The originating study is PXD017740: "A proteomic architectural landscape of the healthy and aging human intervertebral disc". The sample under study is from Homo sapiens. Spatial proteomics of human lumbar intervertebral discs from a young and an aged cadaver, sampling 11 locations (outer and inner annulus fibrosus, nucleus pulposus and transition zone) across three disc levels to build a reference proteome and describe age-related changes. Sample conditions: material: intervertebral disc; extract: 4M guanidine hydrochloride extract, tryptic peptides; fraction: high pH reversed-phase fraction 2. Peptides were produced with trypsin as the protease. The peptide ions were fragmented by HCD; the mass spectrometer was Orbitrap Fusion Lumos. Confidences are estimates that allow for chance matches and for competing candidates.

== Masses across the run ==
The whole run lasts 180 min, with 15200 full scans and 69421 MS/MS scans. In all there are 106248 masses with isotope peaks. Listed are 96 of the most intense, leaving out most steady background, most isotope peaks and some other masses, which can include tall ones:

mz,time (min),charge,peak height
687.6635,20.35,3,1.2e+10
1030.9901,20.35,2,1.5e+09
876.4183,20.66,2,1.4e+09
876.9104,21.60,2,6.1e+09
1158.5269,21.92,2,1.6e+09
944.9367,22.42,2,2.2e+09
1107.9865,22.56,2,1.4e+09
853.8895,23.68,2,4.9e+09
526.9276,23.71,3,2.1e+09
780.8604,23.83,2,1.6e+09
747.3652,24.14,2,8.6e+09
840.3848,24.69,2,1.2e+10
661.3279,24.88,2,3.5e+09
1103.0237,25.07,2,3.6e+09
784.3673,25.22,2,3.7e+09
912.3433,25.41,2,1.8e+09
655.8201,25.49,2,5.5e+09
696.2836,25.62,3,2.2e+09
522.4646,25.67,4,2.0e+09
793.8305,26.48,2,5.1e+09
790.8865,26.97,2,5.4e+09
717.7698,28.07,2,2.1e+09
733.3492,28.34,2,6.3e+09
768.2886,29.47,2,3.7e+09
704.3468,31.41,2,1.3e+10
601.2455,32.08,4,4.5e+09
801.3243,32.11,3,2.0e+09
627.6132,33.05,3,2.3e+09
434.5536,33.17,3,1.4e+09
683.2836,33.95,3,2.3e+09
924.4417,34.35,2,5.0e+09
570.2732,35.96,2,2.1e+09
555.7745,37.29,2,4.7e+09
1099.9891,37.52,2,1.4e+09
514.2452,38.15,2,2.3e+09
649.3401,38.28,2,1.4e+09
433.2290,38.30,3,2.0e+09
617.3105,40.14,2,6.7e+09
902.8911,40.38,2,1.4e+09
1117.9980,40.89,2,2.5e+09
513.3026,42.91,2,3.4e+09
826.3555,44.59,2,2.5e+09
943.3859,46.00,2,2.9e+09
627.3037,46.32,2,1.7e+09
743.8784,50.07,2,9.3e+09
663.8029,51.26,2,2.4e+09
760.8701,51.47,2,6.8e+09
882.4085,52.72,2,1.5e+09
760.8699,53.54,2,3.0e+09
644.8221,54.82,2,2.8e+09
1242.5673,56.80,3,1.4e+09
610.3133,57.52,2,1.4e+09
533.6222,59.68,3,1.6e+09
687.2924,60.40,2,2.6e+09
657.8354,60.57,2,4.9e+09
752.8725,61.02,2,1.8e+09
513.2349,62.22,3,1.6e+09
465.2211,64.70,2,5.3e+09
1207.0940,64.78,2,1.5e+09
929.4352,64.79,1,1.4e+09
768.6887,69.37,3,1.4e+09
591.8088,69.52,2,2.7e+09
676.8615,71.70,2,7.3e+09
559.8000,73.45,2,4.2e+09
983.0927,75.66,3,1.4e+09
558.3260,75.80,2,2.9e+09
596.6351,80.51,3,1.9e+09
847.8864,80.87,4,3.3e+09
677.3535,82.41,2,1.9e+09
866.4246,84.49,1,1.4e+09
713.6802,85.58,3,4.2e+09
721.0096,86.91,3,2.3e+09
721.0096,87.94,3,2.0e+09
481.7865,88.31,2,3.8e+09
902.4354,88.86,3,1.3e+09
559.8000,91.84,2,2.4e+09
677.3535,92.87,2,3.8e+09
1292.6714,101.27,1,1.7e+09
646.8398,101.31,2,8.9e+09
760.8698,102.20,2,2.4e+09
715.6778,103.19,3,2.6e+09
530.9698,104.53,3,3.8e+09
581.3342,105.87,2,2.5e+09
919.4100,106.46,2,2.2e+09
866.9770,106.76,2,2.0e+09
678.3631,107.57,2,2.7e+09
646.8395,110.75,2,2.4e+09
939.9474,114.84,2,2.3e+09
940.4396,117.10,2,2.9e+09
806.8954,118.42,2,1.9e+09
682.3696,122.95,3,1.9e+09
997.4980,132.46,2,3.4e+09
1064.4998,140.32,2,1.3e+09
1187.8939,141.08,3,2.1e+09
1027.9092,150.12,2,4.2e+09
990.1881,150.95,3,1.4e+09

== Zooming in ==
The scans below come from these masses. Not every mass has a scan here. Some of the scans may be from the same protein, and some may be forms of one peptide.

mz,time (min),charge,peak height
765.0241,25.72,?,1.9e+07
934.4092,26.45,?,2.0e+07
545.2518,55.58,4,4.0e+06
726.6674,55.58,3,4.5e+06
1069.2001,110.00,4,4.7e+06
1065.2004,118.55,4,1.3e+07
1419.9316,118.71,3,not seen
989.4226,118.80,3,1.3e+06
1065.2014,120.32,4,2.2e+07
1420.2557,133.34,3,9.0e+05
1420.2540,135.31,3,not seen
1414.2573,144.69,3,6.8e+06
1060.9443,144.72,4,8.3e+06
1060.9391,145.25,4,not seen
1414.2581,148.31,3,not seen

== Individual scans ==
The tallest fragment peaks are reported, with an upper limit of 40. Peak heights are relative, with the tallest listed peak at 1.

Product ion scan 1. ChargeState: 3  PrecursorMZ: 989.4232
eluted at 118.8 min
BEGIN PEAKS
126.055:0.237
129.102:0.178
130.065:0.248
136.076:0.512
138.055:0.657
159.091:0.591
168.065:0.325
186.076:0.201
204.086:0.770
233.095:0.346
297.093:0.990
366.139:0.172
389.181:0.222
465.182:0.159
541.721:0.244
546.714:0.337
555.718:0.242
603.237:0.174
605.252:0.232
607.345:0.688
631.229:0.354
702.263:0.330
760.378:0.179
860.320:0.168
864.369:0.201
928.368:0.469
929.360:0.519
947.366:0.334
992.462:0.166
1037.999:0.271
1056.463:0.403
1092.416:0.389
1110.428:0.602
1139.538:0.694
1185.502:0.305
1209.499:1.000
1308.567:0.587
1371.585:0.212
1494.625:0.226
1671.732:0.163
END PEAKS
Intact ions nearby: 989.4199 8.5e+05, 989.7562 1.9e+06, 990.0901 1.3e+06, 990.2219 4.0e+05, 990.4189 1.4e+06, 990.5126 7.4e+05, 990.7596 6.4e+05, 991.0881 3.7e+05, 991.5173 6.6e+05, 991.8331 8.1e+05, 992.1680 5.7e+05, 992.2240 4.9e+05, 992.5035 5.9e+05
Candidate peptides:
* C(cam)FDHAAGTSYVVGETWEKPYQGWMM(ox) (0.60)
* C(cam)FDHAAGTSYVVGETWEKPYQGWM(ox)M (0.40)
The doubt is over which residue is modified.
Identified fragments under the best match:
136.076 → imm(Y)
159.091 → imm(W)
233.095 → y2-64
297.093 → y2
389.181 → int PYQ
465.182 → b9-18^2
546.714 → b10-18^2
555.718 → b10^2
603.237 → a5
605.252 → b11^2
631.229 → b5
702.263 → b6
864.369 → y7-64
928.368 → y7
929.360 → b9-18
947.366 → b9
992.462 → y8-64
1056.463 → y8
1092.416 → b10-18
1110.428 → b10
1185.502 → y9
1209.499 → b11
1308.567 → b12
1371.585 → y10
1494.625 → b14

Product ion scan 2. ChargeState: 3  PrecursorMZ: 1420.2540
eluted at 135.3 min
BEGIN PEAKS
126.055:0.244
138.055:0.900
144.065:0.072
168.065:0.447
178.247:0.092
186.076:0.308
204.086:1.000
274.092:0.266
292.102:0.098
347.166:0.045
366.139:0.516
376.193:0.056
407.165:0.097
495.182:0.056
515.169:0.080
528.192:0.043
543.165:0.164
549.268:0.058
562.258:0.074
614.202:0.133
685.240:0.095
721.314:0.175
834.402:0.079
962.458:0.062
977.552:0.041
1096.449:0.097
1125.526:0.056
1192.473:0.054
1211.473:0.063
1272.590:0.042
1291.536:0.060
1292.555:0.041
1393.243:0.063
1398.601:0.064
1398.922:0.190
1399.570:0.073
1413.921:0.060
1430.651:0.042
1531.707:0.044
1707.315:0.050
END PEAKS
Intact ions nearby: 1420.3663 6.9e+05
Candidate peptides:
* C(cam)FDHAAGTSYVVGETWEKPYQ(deam)GWMM(ox)VDC(cam)TC(cam)LGEGSGR (0.20)
* C(cam)FDHAAGTSYVVGETWEKPYQ(deam)GWM(ox)MVDC(cam)TC(cam)LGEGSGR (0.15)
* C(cam)FDHAAGTSYVVGETWEKPYQGWM(ox)MVDC(cam)TC(cam)LGEGSGR as its M+1 isotope (0.10)
* another sequence or form (0.55)
Identified fragments under the best match:
376.193 → y4
562.258 → y6
1096.449 → y10
1211.473 → y11
1292.555 → y12-18
1398.922 → precursor-64^3

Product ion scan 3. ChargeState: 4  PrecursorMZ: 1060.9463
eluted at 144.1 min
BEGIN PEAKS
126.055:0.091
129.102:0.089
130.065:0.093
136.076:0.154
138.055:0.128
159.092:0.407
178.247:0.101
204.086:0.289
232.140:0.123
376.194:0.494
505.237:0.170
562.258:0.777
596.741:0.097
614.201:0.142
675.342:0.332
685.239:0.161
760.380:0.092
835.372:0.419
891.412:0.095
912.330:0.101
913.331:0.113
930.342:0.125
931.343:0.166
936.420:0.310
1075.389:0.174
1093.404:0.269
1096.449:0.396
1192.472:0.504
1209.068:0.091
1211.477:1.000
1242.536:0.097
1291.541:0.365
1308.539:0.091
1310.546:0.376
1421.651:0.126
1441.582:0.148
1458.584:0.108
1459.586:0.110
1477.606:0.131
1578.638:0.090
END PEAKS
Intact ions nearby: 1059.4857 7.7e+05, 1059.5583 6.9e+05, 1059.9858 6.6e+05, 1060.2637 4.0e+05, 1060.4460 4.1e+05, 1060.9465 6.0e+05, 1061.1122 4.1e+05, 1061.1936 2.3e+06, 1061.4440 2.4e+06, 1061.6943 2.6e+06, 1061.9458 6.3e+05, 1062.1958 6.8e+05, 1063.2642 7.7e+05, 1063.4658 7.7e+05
Candidate peptides:
* C(pyrocam)FDHAAGTSYVVGETWEKPYQGWM(ox)MVDC(cam)TC(cam)LGEGSGR (0.30)
* C(pyrocam)FDHAAGTSYVVGETWEKP(ox)YQGWMMVDC(cam)TC(cam)LGEGSGR (0.20)
* C(pyrocam)FDHAAGTSYVVGETWEKPYQGW(ox)MMVDC(cam)TC(cam)LGEGSGR (0.10)
* C(pyrocam)FDHAAGTSYVVGETW(ox)EKPYQGWMMVDC(cam)TC(cam)LGEGSGR (0.10)
* another sequence or form (0.30)
The doubt is over which residue is modified.
Identified fragments under the best match:
136.076 → imm(Y)
159.092 → imm(W)
232.140 → y2
376.194 → y4
505.237 → y5
562.258 → y6
596.741 → b11^2
614.201 → b5
675.342 → y7
685.239 → b6
835.372 → y8
912.330 → b9-18
913.331 → b9-18 iso1
930.342 → b9
936.420 → y9
1075.389 → b10-18
1093.404 → b10
1096.449 → y10
1192.472 → b11
1211.477 → y11
1291.541 → b12
1310.546 → y12
1441.582 → y13
1459.586 → b14-18
1477.606 → b14

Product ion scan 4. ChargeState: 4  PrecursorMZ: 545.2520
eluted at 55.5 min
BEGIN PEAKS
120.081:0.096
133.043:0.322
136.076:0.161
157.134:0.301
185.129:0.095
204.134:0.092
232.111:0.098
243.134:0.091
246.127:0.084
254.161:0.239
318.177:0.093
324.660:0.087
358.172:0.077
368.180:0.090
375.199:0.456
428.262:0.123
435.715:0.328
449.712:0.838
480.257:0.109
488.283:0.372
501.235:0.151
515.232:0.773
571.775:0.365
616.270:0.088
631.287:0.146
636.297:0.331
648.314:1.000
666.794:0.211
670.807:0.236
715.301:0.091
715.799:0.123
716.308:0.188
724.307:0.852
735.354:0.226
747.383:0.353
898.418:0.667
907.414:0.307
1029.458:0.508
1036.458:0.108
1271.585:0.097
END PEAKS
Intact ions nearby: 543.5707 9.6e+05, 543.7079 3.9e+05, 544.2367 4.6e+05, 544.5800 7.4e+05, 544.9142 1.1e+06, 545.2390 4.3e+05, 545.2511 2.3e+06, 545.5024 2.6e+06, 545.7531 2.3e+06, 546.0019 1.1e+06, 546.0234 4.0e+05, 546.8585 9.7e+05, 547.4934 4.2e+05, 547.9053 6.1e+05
Candidate peptides:
* RPHETGGYMLEC(cam)VC(cam)LGNGK (0.99)
Identified fragments:
133.043 → imm(C(cam))
136.076 → imm(Y)
204.134 → y2
243.134 → int LE
254.161 → b2
318.177 → y3
324.660 → y6^2
358.172 → y4-17
368.180 → b7^2
375.199 → y4
449.712 → b8^2
488.283 → y5
515.232 → b9^2
571.775 → b10^2
631.287 → y6-17
636.297 → b11^2
648.314 → y6
716.308 → b12^2
735.354 → b7
747.383 → y7
898.418 → b8
907.414 → y8
1029.458 → b9
1036.458 → y9
1271.585 → b11

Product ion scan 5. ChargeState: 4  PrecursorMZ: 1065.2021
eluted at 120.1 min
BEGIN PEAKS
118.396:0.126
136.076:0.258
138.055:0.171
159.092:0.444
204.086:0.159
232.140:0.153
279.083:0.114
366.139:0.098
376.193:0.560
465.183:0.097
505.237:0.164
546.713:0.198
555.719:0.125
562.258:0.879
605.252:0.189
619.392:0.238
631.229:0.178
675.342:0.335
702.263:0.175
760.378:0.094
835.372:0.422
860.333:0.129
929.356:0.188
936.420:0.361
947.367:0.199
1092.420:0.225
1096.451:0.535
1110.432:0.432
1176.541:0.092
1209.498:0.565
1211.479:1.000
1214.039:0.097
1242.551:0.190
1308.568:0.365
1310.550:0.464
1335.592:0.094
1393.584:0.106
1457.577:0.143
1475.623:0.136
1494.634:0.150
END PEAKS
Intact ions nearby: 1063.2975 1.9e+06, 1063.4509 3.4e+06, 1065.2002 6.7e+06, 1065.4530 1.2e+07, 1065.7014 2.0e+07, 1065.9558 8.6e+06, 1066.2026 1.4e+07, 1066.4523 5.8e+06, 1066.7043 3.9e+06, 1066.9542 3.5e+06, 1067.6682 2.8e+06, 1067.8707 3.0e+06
Candidate peptides:
* C(cam)FDHAAGTSYVVGETWEKPYQGWMM(ox)VDC(cam)TC(cam)LGEGSGR (0.80)
* C(cam)FDHAAGTSYVVGETWEKPYQGWM(ox)MVDC(cam)TC(cam)LGEGSGR (0.15)
The doubt is over which residue is modified.
Identified fragments under the best match:
136.076 → imm(Y)
159.092 → imm(W)
232.140 → y2
279.083 → int MM(ox)
376.193 → y4
465.183 → b9-18^2
505.237 → y5
546.713 → b10-18^2
555.719 → b10^2
562.258 → y6
605.252 → b11^2
631.229 → b5
675.342 → y7
702.263 → b6
835.372 → y8
860.333 → b8
929.356 → b9-18
936.420 → y9
947.367 → b9
1092.420 → b10-18
1096.451 → y10
1110.432 → b10
1209.498 → b11
1211.479 → y11
1214.039 → b21^2
1242.551 → b22^2
1308.568 → b12
1310.550 → y12
1335.592 → b23^2
1393.584 → y13-64
1457.577 → y13
1475.623 → y25^2
1494.634 → b14

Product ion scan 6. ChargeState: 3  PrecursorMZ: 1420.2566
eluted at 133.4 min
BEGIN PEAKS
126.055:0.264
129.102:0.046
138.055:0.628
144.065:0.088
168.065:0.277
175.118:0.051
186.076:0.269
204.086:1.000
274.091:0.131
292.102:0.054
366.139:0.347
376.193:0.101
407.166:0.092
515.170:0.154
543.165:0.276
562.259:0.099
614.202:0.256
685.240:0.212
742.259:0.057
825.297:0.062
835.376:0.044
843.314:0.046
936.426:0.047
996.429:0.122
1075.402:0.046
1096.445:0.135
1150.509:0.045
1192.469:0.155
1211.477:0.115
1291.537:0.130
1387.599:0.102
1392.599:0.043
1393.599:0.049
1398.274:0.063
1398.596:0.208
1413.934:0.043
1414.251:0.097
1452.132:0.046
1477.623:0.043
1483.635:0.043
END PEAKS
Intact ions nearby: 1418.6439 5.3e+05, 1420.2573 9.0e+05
Candidate peptides:
* C(cam)FDHAAGTSYVVGETWEKPYQ(deam)GWMM(ox)VDC(cam)TC(cam)LGEGSGR (0.35)
* C(cam)FDHAAGTSYVVGETWEKPYQGWMM(ox)VDC(cam)TC(cam)LGEGSGR as its M+1 isotope (0.10)
* C(cam)FDHAAGTSYVVGETWEKPYQGWM(ox)MVDC(cam)TC(cam)LGEGSGR as its M+1 isotope (0.10)
* another sequence or form (0.45)
Identified fragments under the best match:
175.118 → y1
376.193 → y4
562.259 → y6
835.376 → y8
936.426 → y9
1096.445 → y10
1211.477 → y11
1392.599 → b24-18^2
1414.251 → precursor-18^3

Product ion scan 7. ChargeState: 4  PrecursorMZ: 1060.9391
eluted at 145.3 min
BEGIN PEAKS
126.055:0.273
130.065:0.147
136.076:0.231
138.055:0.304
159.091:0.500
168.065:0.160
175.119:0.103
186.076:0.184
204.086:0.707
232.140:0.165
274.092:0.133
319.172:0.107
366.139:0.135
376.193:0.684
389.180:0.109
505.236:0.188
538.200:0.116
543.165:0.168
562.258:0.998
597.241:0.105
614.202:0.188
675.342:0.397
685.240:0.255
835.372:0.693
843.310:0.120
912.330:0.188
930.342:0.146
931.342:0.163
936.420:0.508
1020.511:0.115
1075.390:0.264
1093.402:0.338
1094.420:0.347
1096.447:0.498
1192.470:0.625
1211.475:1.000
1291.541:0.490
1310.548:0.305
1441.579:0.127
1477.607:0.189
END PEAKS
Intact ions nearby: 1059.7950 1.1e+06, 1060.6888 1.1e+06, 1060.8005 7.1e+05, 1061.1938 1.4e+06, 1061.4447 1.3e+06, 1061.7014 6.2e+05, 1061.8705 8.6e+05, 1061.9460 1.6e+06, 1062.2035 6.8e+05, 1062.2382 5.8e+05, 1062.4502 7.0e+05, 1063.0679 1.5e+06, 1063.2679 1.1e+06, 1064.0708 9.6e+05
Candidate peptides:
* C(pyrocam)FDHAAGTSYVVGETWEKPYQGWM(ox)MVDC(cam)TC(cam)LGEGSGR (0.40)
* C(pyrocam)FDHAAGTSYVVGETWEKP(ox)YQGWMMVDC(cam)TC(cam)LGEGSGR (0.15)
* C(pyrocam)FDHAAGTSYVVGETWEKPYQGW(ox)MMVDC(cam)TC(cam)LGEGSGR (0.05)
* C(pyrocam)FDHAAGTSYVVGETW(ox)EKPYQGWMMVDC(cam)TC(cam)LGEGSGR (0.05)
* another sequence or form (0.35)
The doubt is over which residue is modified.
Identified fragments under the best match:
136.076 → imm(Y)
159.091 → imm(W)
175.119 → y1
232.140 → y2
319.172 → y3
376.193 → y4
389.180 → int PYQ
505.236 → y5
538.200 → b10-18^2
543.165 → b4
562.258 → y6
597.241 → y11-18^2
614.202 → b5
675.342 → y7
685.240 → b6
835.372 → y8
843.310 → b8
912.330 → b9-18
930.342 → b9
931.342 → b9 iso1
936.420 → y9
1075.390 → b10-18
1093.402 → b10
1096.447 → y10
1192.470 → b11
1211.475 → y11
1291.541 → b12
1310.548 → y12
1441.579 → y13
1477.607 → b14

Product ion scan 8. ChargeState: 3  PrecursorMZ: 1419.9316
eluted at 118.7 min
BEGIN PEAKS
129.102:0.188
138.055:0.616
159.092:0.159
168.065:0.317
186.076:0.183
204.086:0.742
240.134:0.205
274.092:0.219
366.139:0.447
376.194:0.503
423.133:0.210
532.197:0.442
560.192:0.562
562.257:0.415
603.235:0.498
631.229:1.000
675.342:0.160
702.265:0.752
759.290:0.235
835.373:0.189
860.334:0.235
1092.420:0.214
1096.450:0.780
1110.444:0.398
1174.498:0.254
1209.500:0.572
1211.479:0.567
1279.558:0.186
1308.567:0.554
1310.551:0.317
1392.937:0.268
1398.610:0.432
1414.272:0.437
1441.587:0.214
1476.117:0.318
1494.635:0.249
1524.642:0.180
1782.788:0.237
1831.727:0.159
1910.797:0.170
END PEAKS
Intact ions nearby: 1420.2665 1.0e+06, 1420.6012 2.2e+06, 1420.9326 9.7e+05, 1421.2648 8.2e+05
Candidate peptides:
* C(cam)FDHAAGTSYVVGETWEKPYQGWM(ox)MVDC(cam)TC(cam)LGEGSGR (0.95)
Identified fragments:
159.092 → imm(W)
376.194 → y4
423.133 → b3
532.197 → a4
560.192 → b4
562.257 → y6
603.235 → a5
631.229 → b5
675.342 → y7
702.265 → b6
759.290 → b7
835.373 → y8
860.334 → b8
1092.420 → b10-18
1096.450 → y10
1174.498 → y20^2
1209.500 → b11
1211.479 → y11
1308.567 → b12
1310.551 → y12
1441.587 → y13
1494.635 → b14
1831.727 → y16
1910.797 → b17

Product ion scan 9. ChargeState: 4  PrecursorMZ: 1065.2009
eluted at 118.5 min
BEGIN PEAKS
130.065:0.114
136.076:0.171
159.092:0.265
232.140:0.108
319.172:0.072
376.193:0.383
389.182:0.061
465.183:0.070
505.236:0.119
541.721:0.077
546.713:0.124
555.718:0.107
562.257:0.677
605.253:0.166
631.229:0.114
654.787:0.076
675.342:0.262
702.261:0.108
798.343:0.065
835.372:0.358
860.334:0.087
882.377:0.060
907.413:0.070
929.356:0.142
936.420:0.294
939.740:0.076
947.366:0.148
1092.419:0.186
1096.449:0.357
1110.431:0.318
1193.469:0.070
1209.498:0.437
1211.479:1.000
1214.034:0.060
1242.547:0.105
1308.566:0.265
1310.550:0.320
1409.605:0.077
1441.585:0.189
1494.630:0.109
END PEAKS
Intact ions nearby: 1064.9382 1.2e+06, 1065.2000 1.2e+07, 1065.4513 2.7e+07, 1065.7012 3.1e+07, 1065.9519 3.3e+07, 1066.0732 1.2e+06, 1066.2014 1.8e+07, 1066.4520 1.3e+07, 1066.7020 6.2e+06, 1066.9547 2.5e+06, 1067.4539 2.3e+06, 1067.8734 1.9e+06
Same neutral mass as scan 8, in a different charge state and at about the same time. The peaks in common include that scan's y4, y6, y7, y8, y10, y11, y12 and y13.
Candidate peptides:
* C(cam)FDHAAGTSYVVGETWEKPYQGWM(ox)MVDC(cam)TC(cam)LGEGSGR (0.90)
* C(cam)FDHAAGTSYVVGETWEKPYQGWMM(ox)VDC(cam)TC(cam)LGEGSGR (0.05)
The doubt is over which residue is modified.
Identified fragments under the best match:
136.076 → imm(Y)
159.092 → imm(W)
232.140 → y2
319.172 → y3
376.193 → y4
389.182 → int PYQ
465.183 → b9-18^2
505.236 → y5
546.713 → b10-18^2
555.718 → b10^2
562.257 → y6
605.253 → b11^2
631.229 → b5
654.787 → b12^2
675.342 → y7
702.261 → b6
798.343 → b15^2
835.372 → y8
860.334 → b8
882.377 → b16-18^2
929.356 → b9-18
936.420 → y9
939.740 → b24^3
947.366 → b9
1092.419 → b10-18
1096.449 → y10
1110.431 → b10
1193.469 → y11-18
1209.498 → b11
1211.479 → y11
1214.034 → b21^2
1242.547 → b22^2
1308.566 → b12
1310.550 → y12
1441.585 → y13
1494.630 → b14

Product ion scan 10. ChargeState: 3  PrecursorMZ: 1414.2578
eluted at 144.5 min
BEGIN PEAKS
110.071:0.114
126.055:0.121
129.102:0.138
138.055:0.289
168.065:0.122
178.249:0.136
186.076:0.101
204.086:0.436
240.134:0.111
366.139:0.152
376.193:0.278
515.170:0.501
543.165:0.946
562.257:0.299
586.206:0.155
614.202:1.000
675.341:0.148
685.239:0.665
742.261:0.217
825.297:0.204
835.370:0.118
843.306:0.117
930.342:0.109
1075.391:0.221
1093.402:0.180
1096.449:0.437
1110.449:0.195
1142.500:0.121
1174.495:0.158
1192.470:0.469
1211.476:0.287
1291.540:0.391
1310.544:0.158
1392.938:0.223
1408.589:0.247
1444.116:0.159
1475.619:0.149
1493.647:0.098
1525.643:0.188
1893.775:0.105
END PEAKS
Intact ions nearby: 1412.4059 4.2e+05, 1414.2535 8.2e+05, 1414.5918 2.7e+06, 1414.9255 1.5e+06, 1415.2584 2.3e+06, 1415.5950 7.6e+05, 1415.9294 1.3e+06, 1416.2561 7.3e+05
Candidate peptides:
* C(pyrocam)FDHAAGTSYVVGETWEKPYQGWMM(ox)VDC(cam)TC(cam)LGEGSGR (0.30)
* C(pyrocam)FDHAAGTSYVVGETWEKPYQGWM(ox)MVDC(cam)TC(cam)LGEGSGR (0.30)
* C(pyrocam)FDHAAGTSYVVGETWEKP(ox)YQGWMMVDC(cam)TC(cam)LGEGSGR (0.10)
* another sequence or form (0.30)
The doubt is over which residue is modified.
Identified fragments under the best match:
110.071 → imm(H)
376.193 → y4
515.170 → a4
543.165 → b4
562.257 → y6
586.206 → a5
614.202 → b5
675.341 → y7
685.239 → b6
742.261 → b7
825.297 → b8-18
835.370 → y8
843.306 → b8
930.342 → b9
1075.391 → b10-18
1093.402 → b10
1096.449 → y10
1110.449 → y19^2
1142.500 → y20-64^2
1174.495 → y20^2
1192.470 → b11
1211.476 → y11
1291.540 → b12
1310.544 → y12
1408.589 → precursor-17^3
1475.619 → y25^2
1893.775 → b17

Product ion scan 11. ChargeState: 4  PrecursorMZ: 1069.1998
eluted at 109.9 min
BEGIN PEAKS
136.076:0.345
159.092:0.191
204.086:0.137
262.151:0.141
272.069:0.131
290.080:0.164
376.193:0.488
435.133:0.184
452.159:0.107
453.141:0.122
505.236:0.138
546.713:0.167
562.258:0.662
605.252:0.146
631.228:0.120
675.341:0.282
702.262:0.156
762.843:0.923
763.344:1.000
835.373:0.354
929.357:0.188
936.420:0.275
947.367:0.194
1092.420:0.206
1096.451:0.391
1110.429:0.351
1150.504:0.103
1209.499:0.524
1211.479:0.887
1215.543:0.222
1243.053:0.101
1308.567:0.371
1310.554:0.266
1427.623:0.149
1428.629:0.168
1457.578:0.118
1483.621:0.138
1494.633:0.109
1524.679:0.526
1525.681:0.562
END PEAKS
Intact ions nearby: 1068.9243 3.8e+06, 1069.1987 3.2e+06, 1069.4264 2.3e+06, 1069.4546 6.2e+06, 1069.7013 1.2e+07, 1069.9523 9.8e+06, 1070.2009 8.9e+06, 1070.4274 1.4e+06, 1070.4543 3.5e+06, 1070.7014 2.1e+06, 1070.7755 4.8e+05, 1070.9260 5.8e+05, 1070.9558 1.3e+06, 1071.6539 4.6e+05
Relative to scan 9, this peptide measures about 16.00 Da heavier. Recurring here: that scan's y5, y6, y7, y8, y9, y10, y11 and y12. Shifted by that mass: that scan's y13 to 1457.578.
Candidate peptides:
* C(cam)FDHAAGTSYVVGETWEKPYQGWM(ox)M(ox)VDC(cam)TC(cam)LGEGSGR (0.90)
Identified fragments:
136.076 → imm(Y)
159.092 → imm(W)
376.193 → y4
505.236 → y5
546.713 → b10-18^2
562.258 → y6
605.252 → b11^2
631.228 → b5
675.341 → y7
702.262 → b6
835.373 → y8
929.357 → b9-18
936.420 → y9
947.367 → b9
1092.420 → b10-18
1096.451 → y10
1110.429 → b10
1209.499 → b11
1211.479 → y11
1308.567 → b12
1310.554 → y12
1457.578 → y13
1483.621 → y25^2
1494.633 → b14
Further peaks fit a co-eluting peptide: EC(cam)YC(cam)PPDFPSALYC(cam)DSR, charge 2, m/z 1068.92; its peaks: y2 262.151, b2 290.080, b3 453.141, y10 1215.543, y12 1427.623, y13 1524.679

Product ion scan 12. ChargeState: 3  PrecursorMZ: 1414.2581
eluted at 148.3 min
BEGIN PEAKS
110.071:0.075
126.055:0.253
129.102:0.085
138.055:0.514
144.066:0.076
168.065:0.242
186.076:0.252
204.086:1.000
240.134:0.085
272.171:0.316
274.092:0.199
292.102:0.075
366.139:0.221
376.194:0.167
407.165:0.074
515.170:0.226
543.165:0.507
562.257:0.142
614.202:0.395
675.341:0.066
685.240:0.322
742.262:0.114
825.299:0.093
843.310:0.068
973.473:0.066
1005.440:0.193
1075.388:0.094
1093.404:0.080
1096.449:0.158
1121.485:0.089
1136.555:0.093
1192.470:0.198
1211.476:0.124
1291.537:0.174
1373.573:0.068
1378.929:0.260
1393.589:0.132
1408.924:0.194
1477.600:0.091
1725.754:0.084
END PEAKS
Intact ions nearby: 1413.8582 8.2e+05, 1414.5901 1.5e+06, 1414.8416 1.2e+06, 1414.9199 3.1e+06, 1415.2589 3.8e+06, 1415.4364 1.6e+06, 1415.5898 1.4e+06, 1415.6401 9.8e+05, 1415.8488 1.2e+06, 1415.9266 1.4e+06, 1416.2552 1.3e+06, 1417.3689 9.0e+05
Candidate peptides:
* C(pyrocam)FDHAAGTSYVVGETWEKPYQGWMM(ox)VDC(cam)TC(cam)LGEGSGR (0.15)
* C(pyrocam)FDHAAGTSYVVGETWEKPYQGWM(ox)MVDC(cam)TC(cam)LGEGSGR (0.15)
* another sequence or form (0.70)
The doubt is over which residue is modified.
Identified fragments under the best match:
110.071 → imm(H)
376.194 → y4
515.170 → a4
543.165 → b4
562.257 → y6
614.202 → b5
675.341 → y7
685.240 → b6
742.262 → b7
825.299 → b8-18
843.310 → b8
1075.388 → b10-18
1093.404 → b10
1096.449 → y10
1192.470 → b11
1211.476 → y11
1291.537 → b12
1373.573 → y23-18^2
1393.589 → y13-64
1477.600 → b14

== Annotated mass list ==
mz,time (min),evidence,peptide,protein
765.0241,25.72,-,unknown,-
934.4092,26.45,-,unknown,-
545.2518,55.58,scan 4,RPHETGGYMLEC(cam)VC(cam)LGNGK,FN1
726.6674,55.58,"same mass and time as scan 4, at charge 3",RPHETGGYMLEC(cam)VC(cam)LGNGK,FN1
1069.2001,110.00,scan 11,C(cam)FDHAAGTSYVVGETWEKPYQGWM(ox)M(ox)VDC(cam)TC(cam)LGEGSGR,FN1
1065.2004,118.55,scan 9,C(cam)FDHAAGTSYVVGETWEKPYQGWM(ox)MVDC(cam)TC(cam)LGEGSGR (site uncertain),FN1
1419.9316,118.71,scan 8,C(cam)FDHAAGTSYVVGETWEKPYQGWM(ox)MVDC(cam)TC(cam)LGEGSGR,FN1
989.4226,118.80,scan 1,C(cam)FDHAAGTSYVVGETWEKPYQGWMM(ox) (site uncertain),FN1
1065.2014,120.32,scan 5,C(cam)FDHAAGTSYVVGETWEKPYQGWMM(ox)VDC(cam)TC(cam)LGEGSGR (site uncertain),FN1
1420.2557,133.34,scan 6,C(cam)FDHAAGTSYVVGETWEKPYQ(deam)GWMM(ox)VDC(cam)TC(cam)LGEGSGR (only a guess),"FN1, if the peptide is right"
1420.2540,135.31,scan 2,C(cam)FDHAAGTSYVVGETWEKPYQ(deam)GWMM(ox)VDC(cam)TC(cam)LGEGSGR (only a guess),"FN1, if the peptide is right"
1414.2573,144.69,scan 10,C(pyrocam)FDHAAGTSYVVGETWEKPYQGWMM(ox)VDC(cam)TC(cam)LGEGSGR (only a guess),"FN1, if the peptide is right"
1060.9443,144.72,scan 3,C(pyrocam)FDHAAGTSYVVGETWEKPYQGWM(ox)MVDC(cam)TC(cam)LGEGSGR (only a guess),"FN1, if the peptide is right"
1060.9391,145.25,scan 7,C(pyrocam)FDHAAGTSYVVGETWEKPYQGWM(ox)MVDC(cam)TC(cam)LGEGSGR (only a guess),"FN1, if the peptide is right"
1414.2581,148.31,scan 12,C(pyrocam)FDHAAGTSYVVGETWEKPYQGWMM(ox)VDC(cam)TC(cam)LGEGSGR (only a guess),"FN1, if the peptide is right"

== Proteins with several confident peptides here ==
- Scans 1, 4, 5, 8, 9 and 11: 3 peptides of Fibronectin (FN1, P02751). These scans cover residues 156-174 and 186-222 of its 2477 residues. Scans 2, 3, 6, 7, 10 and 12 may belong here too.